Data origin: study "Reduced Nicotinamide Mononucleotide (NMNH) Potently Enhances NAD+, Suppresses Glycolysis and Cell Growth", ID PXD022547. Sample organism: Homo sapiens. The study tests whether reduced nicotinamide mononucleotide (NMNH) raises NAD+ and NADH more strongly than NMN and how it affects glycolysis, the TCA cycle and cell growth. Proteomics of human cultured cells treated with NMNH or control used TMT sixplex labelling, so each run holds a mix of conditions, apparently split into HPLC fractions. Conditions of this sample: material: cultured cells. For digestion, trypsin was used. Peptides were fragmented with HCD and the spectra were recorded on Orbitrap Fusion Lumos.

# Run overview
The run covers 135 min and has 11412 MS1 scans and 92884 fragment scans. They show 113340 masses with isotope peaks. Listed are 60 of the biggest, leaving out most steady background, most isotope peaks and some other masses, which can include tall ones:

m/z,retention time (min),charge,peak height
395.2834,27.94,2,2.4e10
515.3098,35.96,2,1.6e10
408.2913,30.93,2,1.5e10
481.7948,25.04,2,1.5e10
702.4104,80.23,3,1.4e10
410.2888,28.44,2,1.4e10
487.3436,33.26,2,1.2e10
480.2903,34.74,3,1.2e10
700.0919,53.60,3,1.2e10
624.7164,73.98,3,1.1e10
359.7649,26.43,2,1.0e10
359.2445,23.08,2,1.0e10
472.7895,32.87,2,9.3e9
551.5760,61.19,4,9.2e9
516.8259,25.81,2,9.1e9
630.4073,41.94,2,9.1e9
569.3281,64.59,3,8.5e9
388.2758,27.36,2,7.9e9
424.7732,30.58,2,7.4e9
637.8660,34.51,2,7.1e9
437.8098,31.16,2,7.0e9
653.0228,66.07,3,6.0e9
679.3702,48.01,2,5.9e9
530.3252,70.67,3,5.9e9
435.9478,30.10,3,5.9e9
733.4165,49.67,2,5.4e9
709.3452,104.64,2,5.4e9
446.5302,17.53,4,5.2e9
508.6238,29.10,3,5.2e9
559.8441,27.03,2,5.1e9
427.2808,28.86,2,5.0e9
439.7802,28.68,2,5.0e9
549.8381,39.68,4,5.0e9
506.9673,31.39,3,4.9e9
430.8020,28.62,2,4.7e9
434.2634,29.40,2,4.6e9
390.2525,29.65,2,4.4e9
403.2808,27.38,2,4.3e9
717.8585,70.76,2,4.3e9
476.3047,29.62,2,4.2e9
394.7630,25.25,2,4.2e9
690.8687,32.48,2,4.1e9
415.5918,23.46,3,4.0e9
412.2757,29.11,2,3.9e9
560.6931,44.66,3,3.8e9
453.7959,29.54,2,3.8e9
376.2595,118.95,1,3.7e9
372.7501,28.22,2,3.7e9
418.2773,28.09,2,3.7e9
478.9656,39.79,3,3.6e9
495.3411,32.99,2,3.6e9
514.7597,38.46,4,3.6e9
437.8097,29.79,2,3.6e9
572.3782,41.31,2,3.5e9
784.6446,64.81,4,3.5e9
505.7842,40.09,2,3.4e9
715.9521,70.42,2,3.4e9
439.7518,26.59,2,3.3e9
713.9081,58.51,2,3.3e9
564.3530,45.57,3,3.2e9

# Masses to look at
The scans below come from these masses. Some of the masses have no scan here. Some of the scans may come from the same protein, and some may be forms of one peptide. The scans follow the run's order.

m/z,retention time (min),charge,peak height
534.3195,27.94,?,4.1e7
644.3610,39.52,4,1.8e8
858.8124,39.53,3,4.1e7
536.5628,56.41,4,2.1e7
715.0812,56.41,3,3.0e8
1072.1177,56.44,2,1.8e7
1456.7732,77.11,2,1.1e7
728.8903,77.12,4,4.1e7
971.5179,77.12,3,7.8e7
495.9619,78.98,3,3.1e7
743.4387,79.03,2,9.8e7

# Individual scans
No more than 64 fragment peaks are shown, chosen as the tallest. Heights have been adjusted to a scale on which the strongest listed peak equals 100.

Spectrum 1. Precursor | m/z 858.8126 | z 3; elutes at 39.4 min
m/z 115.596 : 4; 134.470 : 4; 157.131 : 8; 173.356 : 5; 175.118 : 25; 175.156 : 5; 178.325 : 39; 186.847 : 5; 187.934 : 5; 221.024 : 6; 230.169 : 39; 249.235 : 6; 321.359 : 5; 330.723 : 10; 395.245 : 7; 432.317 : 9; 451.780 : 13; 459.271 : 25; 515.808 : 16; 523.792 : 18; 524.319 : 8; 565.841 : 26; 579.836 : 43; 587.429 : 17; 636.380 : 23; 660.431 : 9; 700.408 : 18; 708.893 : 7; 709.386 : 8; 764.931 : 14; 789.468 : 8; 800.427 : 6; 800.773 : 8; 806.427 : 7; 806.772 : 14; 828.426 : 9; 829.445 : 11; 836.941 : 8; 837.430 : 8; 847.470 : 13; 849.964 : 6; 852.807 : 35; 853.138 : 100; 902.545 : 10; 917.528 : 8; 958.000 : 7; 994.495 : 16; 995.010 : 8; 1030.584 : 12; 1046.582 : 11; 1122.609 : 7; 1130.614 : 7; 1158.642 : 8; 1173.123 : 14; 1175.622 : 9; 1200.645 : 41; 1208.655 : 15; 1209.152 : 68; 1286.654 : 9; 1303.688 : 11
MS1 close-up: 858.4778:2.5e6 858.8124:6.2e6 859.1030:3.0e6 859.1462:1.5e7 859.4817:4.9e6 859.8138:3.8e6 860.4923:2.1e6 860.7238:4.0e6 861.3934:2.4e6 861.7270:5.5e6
Candidate: (tmt)-K(tmt)WEQQLQEEQEQK(tmt)R
Confidence: 99%
Next best: -
Fragment annotation:
ion	m/z
y1	175.118
tag ion	230.169
y3 2+	330.723
y4 2+	395.245
b3 2+	451.780
y5 2+	459.271
b4 2+	515.808
y6 2+	523.792
b5 2+	579.836
b1	587.429
b6 2+	636.380
y3	660.431
b7 2+	700.408
y9 2+	708.893
b8 2+	764.931
y4	789.468
y11-NH3 2+	828.426
b9 2+	829.445
y11 2+	836.941
precursor-H2O 3+	852.807
precursor-NH3 3+	853.138
b3	902.545
y5	917.528
b11 2+	958.000
y13 2+	994.495
y6	1046.582
y7	1175.622
b13 2+	1200.645
y8-NH3	1286.654
y8	1303.688

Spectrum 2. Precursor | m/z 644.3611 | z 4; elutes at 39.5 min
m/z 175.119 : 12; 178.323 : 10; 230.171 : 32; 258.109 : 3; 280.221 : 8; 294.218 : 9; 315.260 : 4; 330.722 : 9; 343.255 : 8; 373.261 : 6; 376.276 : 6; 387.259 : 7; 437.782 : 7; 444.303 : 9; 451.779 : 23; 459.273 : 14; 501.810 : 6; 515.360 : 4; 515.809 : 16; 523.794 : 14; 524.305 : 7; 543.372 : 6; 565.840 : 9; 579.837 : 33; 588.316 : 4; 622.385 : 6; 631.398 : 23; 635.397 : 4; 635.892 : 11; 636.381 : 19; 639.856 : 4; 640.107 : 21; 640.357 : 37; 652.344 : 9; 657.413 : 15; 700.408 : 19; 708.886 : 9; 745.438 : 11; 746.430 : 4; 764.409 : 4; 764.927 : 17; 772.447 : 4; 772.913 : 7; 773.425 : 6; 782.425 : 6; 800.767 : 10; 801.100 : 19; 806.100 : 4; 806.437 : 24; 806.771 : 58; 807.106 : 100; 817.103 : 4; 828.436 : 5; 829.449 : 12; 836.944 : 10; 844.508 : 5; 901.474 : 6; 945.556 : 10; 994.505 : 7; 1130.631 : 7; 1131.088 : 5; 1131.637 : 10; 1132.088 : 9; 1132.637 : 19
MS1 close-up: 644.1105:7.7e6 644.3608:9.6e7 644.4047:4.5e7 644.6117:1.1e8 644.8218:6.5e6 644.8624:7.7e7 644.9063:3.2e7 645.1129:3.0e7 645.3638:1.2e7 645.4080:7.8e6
Same neutral mass as scan 1, in a different charge state and at about the same time. The peaks in common include scan 1's b9 2+, y1, y3 2+, y5 2+, y6 2+, y9 2+, y11 2+ and y13 2+.
Candidate: (tmt)-K(tmt)WEQQLQEEQEQK(tmt)R
Confidence: 99%
Next best: -
Fragment annotation:
ion	m/z
y1	175.119
tag ion	230.171
b1 2+	294.218
y3 2+	330.722
b2 2+	387.259
b3 2+	451.779
y5 2+	459.273
b4 2+	515.809
y6 2+	523.794
b5 2+	579.837
y7 2+	588.316
b6 2+	636.381
precursor-H2O 4+	639.856
precursor-NH3 4+	640.107
precursor-NH3 4+ M+1	640.357
y8 2+	652.344
b7 2+	700.408
y9 2+	708.886
y10-NH3 2+	764.409
b8 2+	764.927
y4-NH3	772.447
y10 2+	772.913
y11-NH3 2+	828.436
b9 2+	829.449
y11 2+	836.944
y12 2+	901.474
y13 2+	994.505
Likely co-fragmented peptide: (tmt)-LTVNPGTK(tmt) (2+), giving y1 376.276, b2 444.303, b3 543.372, y4 631.398, b4 657.413, y5 745.438, y6 844.508, y7 945.556

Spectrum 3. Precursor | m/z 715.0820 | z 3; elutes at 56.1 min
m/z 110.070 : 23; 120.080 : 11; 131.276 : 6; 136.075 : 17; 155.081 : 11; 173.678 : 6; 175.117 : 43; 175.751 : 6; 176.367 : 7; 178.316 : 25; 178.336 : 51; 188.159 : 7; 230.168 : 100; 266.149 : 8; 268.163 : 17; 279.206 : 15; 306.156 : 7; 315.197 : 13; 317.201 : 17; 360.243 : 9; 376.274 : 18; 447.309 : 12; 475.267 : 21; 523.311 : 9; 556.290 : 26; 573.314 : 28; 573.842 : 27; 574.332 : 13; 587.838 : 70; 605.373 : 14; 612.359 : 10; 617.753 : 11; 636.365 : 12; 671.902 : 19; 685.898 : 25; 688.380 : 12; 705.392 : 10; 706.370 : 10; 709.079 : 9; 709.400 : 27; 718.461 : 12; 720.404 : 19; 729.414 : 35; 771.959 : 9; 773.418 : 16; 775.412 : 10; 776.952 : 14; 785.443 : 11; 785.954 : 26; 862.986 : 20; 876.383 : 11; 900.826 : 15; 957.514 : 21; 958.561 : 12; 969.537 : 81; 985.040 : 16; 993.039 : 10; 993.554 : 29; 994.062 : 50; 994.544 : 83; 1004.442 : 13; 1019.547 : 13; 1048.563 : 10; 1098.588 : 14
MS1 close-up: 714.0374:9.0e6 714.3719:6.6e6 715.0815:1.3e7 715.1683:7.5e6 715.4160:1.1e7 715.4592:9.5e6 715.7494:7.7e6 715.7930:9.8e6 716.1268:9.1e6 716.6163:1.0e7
Candidate: (tmt)-SASVNK(tmt)EPVSLPGIMR
Confidence: 99%
Next best: -
Fragment annotation:
ion	m/z
internal PG	155.081
y1	175.117
tag ion	230.168
internal LPG	268.163
y2	306.156
b1	317.201
a2	360.243
b3	475.267
b6 2+	523.311
y5-NH3	556.290
y5	573.314
b4	574.332
b7 2+	587.838
b8 2+	636.365
b9 2+	685.898
b5	688.380
precursor-H2O 3+	709.079
precursor-NH3 3+	709.400
b10-H2O 2+	720.404
b10 2+	729.414
y7	773.418
b11-H2O 2+	776.952
y12 2+	785.443
b11 2+	785.954
b13 2+	862.986
y9	969.537
y10	1098.588

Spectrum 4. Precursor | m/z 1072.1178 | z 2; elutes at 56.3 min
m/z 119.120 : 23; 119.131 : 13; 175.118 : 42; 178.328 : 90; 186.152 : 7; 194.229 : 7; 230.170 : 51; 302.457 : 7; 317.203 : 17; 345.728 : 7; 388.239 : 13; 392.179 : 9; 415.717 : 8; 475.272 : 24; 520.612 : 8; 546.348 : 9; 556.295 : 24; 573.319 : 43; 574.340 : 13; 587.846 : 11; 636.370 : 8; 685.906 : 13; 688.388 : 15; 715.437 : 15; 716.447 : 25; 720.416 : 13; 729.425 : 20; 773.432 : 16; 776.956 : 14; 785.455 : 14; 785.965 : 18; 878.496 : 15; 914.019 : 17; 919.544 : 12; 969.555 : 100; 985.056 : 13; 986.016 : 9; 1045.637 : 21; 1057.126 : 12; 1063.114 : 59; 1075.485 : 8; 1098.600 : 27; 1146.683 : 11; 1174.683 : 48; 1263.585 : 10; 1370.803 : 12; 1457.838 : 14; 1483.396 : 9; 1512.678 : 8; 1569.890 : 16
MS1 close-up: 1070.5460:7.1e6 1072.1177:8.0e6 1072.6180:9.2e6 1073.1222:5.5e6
The same neutral mass as scan 3, in a different charge state and at about the same time. The peaks in common include that scan's b10 2+, b11 2+, y1, y5, y7, y9, y10 and y12 2+.
Candidate: (tmt)-SASVNK(tmt)EPVSLPGIMR
Confidence: 99%
Next best: -
Fragment annotation:
ion	m/z
y1	175.118
tag ion	230.170
b1	317.203
b2	388.239
b3	475.272
a4	546.348
y5-NH3	556.295
y5	573.319
b4	574.340
b8 2+	636.370
b9 2+	685.906
b5	688.388
b10-H2O 2+	720.416
b10 2+	729.425
y7	773.432
b11-H2O 2+	776.956
y12 2+	785.455
b11 2+	785.965
y14 2+	878.496
y15 2+	914.019
b14 2+	919.544
y9	969.555
b15 2+	985.056
b6	1045.637
precursor-H2O 2+	1063.114
y10	1098.600
a7	1146.683
b7	1174.683
b9	1370.803
b10	1457.838
y12	1569.890

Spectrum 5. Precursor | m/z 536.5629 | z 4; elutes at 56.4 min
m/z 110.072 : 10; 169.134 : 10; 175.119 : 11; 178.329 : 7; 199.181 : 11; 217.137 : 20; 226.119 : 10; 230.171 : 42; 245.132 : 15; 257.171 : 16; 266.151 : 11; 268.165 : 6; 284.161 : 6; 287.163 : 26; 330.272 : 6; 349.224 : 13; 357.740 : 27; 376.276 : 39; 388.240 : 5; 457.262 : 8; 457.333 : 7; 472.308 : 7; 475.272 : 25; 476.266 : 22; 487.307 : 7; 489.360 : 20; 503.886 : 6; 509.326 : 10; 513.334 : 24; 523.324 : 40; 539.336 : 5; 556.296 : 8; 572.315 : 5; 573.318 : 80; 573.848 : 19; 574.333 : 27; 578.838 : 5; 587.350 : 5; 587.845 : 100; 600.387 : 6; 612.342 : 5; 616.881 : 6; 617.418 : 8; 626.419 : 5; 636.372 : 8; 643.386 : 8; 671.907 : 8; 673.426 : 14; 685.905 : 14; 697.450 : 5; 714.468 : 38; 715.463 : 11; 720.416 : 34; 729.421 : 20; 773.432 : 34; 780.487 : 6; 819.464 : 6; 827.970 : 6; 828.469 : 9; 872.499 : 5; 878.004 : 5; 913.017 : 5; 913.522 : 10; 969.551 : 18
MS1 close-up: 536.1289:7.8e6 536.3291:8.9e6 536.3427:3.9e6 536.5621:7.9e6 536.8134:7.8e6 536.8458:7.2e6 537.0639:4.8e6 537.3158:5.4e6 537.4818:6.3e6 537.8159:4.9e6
Same neutral mass as scan 4, at another charge and at about the same time. The peaks in common include scan 4's b3, b8 2+, b9 2+, b10 2+, y1, y5, y7 and y9.
Candidate: (tmt)-SASVNK(tmt)EPVSLPGIMR
Confidence: 99%
Next best: -
Fragment annotation:
ion	m/z
y1	175.119
internal IM-CO	217.137
tag ion	230.171
internal IM	245.132
internal PVS-H2O	266.151
internal LPG	268.165
internal PVS	284.161
y5 2+	287.163
b2	388.240
b3-H2O	457.262
internal NK(tmt)	472.308
b3	475.272
y4	476.266
internal K(tmt)E	487.307
b6 2+	523.324
y5-NH3	556.296
y5	573.318
b7-H2O 2+	578.838
b7 2+	587.845
b8 2+	636.372
b9 2+	685.905
b10-H2O 2+	720.416
b10 2+	729.421
y7	773.432
y8	872.499
y9	969.551

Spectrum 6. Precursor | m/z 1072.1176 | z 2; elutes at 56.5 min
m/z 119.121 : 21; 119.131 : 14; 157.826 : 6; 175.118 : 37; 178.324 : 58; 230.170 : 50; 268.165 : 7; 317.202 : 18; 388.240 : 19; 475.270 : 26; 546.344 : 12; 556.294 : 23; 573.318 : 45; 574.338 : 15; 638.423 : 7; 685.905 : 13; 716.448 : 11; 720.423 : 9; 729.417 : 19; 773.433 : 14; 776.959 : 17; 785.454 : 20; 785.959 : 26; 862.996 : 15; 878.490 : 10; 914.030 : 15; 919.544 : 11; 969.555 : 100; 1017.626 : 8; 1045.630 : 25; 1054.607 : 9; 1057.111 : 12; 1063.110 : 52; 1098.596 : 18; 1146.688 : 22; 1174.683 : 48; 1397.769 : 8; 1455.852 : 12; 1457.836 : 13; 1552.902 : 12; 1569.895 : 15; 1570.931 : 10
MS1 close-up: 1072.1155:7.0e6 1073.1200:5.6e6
Same precursor as scan 4 and at about the same time. Recurring here: that scan's y1, y5, y7, y9, y10, y12, y12 2+ and y15 2+.
Candidate: (tmt)-SASVNK(tmt)EPVSLPGIMR
Confidence: 99%
Next best: -
Fragment annotation:
ion	m/z
y1	175.118
tag ion	230.170
internal LPG	268.165
b1	317.202
b2	388.240
b3	475.270
a4	546.344
y5-NH3	556.294
y5	573.318
b4	574.338
b9 2+	685.905
b10-H2O 2+	720.423
b10 2+	729.417
y7	773.433
b11-H2O 2+	776.959
y12 2+	785.454
b11 2+	785.959
b13 2+	862.996
y15 2+	914.030
b14 2+	919.544
y9	969.555
b6	1045.630
precursor-H2O 2+	1063.110
y10	1098.596
a7	1146.688
b7	1174.683
y11	1455.852
b10	1457.836
b11-H2O	1552.902
y12	1569.895
b11	1570.931

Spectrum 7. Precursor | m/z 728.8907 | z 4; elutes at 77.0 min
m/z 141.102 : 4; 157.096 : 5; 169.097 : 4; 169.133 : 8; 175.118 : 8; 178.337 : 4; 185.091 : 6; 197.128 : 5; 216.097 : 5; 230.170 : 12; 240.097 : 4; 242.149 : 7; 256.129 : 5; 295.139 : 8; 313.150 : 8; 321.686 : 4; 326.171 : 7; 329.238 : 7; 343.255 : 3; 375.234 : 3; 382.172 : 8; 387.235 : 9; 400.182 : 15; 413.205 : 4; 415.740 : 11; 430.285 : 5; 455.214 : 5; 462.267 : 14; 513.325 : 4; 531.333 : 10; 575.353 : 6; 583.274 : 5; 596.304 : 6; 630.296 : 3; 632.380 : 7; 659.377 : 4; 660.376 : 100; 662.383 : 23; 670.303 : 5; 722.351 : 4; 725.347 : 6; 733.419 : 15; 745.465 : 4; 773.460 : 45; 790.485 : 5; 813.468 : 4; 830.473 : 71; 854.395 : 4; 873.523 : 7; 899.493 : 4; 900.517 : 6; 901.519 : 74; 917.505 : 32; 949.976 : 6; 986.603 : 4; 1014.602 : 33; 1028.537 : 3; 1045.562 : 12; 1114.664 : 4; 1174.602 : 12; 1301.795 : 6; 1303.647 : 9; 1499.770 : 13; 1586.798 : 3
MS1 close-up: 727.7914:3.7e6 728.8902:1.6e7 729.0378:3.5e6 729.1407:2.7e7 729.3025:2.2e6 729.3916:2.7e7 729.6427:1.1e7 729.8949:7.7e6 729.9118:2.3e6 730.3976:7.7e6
Candidate: (tmt)-VTTEIQLPSQSPVEEQSPASLSSLR
Confidence: 99%
Next best: -
Fragment annotation:
ion	m/z
internal PA-CO	141.102
internal PS-CO	157.096
internal PA	169.097
internal PV-CO	169.133
y1	175.118
internal PS	185.091
internal PV	197.128
internal SQ	216.097
tag ion	230.170
internal IQ	242.149
internal SPA	256.129
internal PSQ-H2O	295.139
internal PSQ	313.150
internal PVE	326.171
b1	329.238
y3	375.234
internal PSQS	400.182
internal SPVE	413.205
y8 2+	415.740
b2	430.285
internal PVEE	455.214
y4	462.267
b3-H2O	513.325
b3	531.333
y5	575.353
internal PVEEQ	583.274
internal PSQSPV	596.304
a4	632.380
b4	660.376
y6	662.383
internal PVEEQS	670.303
y7	733.419
a5	745.465
b5	773.460
y8	830.473
a6	873.523
y9-H2O	899.493
b6	901.519
y9	917.505
y18 2+	949.976
a7	986.603
b7	1014.602
y10-NH3	1028.537
y10	1045.562
y11	1174.602
y12	1303.647
y14	1499.770
y15	1586.798

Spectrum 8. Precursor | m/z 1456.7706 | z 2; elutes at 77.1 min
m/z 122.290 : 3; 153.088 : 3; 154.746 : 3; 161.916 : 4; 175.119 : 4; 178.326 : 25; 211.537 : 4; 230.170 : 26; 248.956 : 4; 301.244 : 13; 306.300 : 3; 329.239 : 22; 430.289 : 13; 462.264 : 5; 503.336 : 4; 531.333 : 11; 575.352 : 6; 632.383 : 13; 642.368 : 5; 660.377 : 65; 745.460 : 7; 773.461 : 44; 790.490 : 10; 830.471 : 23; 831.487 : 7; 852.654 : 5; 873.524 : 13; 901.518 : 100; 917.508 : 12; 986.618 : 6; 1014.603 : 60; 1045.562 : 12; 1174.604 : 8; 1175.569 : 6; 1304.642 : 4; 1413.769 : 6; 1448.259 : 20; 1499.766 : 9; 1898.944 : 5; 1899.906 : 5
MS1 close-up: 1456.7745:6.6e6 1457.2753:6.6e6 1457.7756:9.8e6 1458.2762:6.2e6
The same neutral mass as scan 7, at another charge and at about the same time. Shared peaks include scan 7's y1, y4, y5, y8, y9, y10, y11 and y14.
Candidate: (tmt)-VTTEIQLPSQSPVEEQSPASLSSLR
Confidence: 99%
Next best: -
Fragment annotation:
ion	m/z
y1	175.119
tag ion	230.170
a1	301.244
b1	329.239
b2	430.289
y4	462.264
a3	503.336
b3	531.333
y5	575.352
a4	632.383
b4-H2O	642.368
b4	660.377
a5	745.460
b5	773.461
y8	830.471
a6	873.524
b6	901.518
y9	917.508
b7	1014.603
y10	1045.562
y11	1174.604
b11	1413.769
precursor-NH3 2+	1448.259
y14	1499.766
y18	1898.944

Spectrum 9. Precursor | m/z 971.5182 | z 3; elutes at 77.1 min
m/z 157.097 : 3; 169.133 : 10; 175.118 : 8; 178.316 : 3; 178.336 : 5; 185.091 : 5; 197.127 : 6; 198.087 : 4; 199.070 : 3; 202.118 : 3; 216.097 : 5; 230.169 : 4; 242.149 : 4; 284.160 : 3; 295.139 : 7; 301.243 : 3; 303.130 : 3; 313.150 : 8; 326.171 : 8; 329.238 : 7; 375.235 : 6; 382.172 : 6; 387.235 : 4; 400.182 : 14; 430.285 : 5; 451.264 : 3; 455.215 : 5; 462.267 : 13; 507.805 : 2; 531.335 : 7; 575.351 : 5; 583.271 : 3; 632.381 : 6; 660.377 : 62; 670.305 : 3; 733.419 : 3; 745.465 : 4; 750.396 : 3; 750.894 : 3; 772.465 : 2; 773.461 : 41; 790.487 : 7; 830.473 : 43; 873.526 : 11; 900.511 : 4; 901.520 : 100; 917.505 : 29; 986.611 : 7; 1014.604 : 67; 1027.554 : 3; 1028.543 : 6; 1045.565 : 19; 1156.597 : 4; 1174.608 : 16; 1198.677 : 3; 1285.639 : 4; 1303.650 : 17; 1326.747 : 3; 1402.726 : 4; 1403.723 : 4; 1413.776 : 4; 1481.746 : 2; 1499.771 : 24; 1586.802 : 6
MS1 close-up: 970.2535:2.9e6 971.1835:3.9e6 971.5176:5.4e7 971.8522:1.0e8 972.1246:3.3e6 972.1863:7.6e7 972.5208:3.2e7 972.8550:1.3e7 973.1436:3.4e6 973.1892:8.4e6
Same neutral mass as scan 7, in a different charge state and at about the same time. Shared peaks include that scan's y7, y8, y9, y10, y11, y12, y14 and y15.
Candidate: (tmt)-VTTEIQLPSQSPVEEQSPASLSSLR
Confidence: 99%
Next best: -
Fragment annotation:
ion	m/z
internal PS-CO	157.097
internal PV-CO	169.133
y1	175.118
internal PS	185.091
internal PV	197.127
internal SQ-H2O	198.087
internal SQ	216.097
tag ion	230.169
internal IQ	242.149
internal SPV	284.160
internal PSQ-H2O	295.139
a1	301.243
internal SQS	303.130
internal PSQ	313.150
internal PVE	326.171
b1	329.238
y3	375.235
internal PSQS	400.182
b2	430.285
internal PVEE	455.215
y4	462.267
b3	531.335
y5	575.351
internal PVEEQ	583.271
a4	632.381
b4	660.377
internal PVEEQS	670.305
y7	733.419
a5	745.465
y14 2+	750.396
y14 2+ M+1	750.894
b5	773.461
y8	830.473
a6	873.526
b6	901.520
y9	917.505
a7	986.611
b7	1014.604
y10-H2O	1027.554
y10-NH3	1028.543
y10	1045.565
y11-H2O	1156.597
y11	1174.608
y12-H2O	1285.639
y12	1303.650
b10	1326.747
y13	1402.726
y13 M+1	1403.723
b11	1413.776
y14	1499.771
y15	1586.802

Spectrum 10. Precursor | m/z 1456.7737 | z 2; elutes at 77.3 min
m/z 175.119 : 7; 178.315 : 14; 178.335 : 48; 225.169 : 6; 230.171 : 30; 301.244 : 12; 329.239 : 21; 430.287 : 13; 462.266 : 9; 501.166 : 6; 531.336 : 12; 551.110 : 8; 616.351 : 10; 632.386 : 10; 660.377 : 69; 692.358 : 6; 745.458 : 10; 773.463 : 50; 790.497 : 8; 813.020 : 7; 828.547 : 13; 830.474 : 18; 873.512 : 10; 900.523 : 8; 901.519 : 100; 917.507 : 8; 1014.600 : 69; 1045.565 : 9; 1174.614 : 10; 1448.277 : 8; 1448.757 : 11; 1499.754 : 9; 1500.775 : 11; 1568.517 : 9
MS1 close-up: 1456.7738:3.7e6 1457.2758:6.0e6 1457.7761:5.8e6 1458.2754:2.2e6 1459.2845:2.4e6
The same neutral mass as scan 9, in a different charge state and at about the same time. Shared peaks include scan 9's b6, b7, y1, y4, y8, y9, y10 and y11.
Candidate: (tmt)-VTTEIQLPSQSPVEEQSPASLSSLR
Confidence: 99%
Next best: -
Fragment annotation:
ion	m/z
y1	175.119
tag ion	230.171
a1	301.244
b1	329.239
b2	430.287
y4	462.266
b3	531.336
a4	632.386
b4	660.377
b5	773.463
y8	830.474
b6	901.519
y9	917.507
b7	1014.600
y10	1045.565
y11	1174.614
precursor-NH3 2+	1448.277

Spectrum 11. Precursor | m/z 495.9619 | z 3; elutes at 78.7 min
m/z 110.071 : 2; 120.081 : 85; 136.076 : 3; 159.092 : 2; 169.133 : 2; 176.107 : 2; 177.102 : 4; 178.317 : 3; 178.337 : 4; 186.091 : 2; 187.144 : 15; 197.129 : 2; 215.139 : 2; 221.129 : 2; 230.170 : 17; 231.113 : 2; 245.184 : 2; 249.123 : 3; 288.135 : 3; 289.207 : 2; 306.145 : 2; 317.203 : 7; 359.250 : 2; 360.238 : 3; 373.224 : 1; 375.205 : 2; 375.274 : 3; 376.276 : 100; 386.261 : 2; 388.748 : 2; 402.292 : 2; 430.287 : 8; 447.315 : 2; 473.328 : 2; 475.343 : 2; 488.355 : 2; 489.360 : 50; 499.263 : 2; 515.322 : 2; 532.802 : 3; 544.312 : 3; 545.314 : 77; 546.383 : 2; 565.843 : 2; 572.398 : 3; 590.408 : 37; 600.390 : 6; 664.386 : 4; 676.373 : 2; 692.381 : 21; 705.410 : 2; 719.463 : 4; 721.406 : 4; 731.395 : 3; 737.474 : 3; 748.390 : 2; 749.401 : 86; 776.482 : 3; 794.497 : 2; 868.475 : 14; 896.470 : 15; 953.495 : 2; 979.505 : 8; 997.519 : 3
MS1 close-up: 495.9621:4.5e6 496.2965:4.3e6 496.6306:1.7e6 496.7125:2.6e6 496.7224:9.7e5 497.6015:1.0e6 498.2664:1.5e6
Candidate: (tmt)-SLDFGFTIK(tmt)
Confidence: 99%
Next best: -
Fragment annotation:
ion	m/z
immonium F	120.081
internal TI-CO	187.144
internal TI-H2O	197.129
internal TI	215.139
internal FT-CO	221.129
tag ion	230.170
internal FT-H2O	231.113
y2 2+	245.184
internal FT	249.123
internal GFT-H2O	288.135
a1	289.207
internal GFT	306.145
b1	317.203
y1-NH3	359.250
y4-H2O 2+	360.238
y1	376.276
y5-H2O 2+	388.748
a2	402.292
b2	430.287
y2	489.360
b3	545.314
y3-H2O	572.398
y3	590.408
a4	664.386
b4	692.381
y4-H2O	719.463
a5	721.406
b5-H2O	731.395
y4	737.474
b5	749.401
y5-H2O	776.482
y5	794.497
a6	868.475
b6	896.470
b7-H2O	979.505
b7	997.519

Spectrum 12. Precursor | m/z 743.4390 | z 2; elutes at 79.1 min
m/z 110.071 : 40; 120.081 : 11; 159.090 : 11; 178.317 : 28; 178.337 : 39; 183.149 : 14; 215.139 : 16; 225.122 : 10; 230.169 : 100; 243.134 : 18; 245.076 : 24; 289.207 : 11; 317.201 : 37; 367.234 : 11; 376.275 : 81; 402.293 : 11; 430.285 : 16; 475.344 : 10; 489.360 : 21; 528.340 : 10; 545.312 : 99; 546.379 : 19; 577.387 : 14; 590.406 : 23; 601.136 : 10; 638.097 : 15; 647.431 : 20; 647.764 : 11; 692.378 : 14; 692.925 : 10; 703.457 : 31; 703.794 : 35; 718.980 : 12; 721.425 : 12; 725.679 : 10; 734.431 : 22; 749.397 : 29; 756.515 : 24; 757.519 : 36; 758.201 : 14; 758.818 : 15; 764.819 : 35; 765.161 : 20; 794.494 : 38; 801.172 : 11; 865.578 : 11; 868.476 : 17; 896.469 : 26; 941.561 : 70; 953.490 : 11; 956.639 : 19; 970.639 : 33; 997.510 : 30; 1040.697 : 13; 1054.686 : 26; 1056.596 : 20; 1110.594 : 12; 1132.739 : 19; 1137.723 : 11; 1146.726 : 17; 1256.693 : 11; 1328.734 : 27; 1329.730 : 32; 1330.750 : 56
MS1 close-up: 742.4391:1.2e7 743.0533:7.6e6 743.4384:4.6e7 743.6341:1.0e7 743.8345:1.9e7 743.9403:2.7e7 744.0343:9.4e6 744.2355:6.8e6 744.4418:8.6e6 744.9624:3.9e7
The same neutral mass as scan 11, at another charge and at about the same time. The peaks in common include that scan's b4, b5, b6, b7, y1, y2, y3 and y5.
Candidate: (tmt)-SLDFGFTIK(tmt)
Confidence: 99%
Next best: -
Fragment annotation:
ion	m/z
immonium F	120.081
tag ion	230.169
a1	289.207
b1	317.201
y1	376.275
a2	402.293
b2	430.285
y2	489.360
b3	545.312
y3	590.406
b4	692.378
precursor-H2O 2+	734.431
b5	749.397
y5	794.494
a6	868.476
b6	896.469
y6	941.561
b7	997.510
y7	1056.596
b8	1110.594

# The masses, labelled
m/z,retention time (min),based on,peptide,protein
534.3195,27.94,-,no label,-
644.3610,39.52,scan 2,(tmt)-K(tmt)WEQQLQEEQEQK(tmt)R,LMO7
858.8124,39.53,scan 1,(tmt)-K(tmt)WEQQLQEEQEQK(tmt)R,LMO7
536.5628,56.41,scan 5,(tmt)-SASVNK(tmt)EPVSLPGIMR,LMO7
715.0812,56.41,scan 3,(tmt)-SASVNK(tmt)EPVSLPGIMR,LMO7
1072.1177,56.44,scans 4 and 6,(tmt)-SASVNK(tmt)EPVSLPGIMR,LMO7
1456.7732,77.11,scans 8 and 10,(tmt)-VTTEIQLPSQSPVEEQSPASLSSLR,LMO7
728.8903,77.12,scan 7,(tmt)-VTTEIQLPSQSPVEEQSPASLSSLR,LMO7
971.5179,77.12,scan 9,(tmt)-VTTEIQLPSQSPVEEQSPASLSSLR,LMO7
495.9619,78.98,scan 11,(tmt)-SLDFGFTIK(tmt),LMO7
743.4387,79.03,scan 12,(tmt)-SLDFGFTIK(tmt),LMO7

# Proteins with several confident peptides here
- Scans 1, 2, 3, 4, 5, 6, 7, 8, 9, 10, 11 and 12: 4 peptides of LIM domain only protein 7 (LMO7, Q8WWI1). These scans cover residues 857-881, 1052-1060, 1349-1362 and 1491-1506 of its 1683 residues.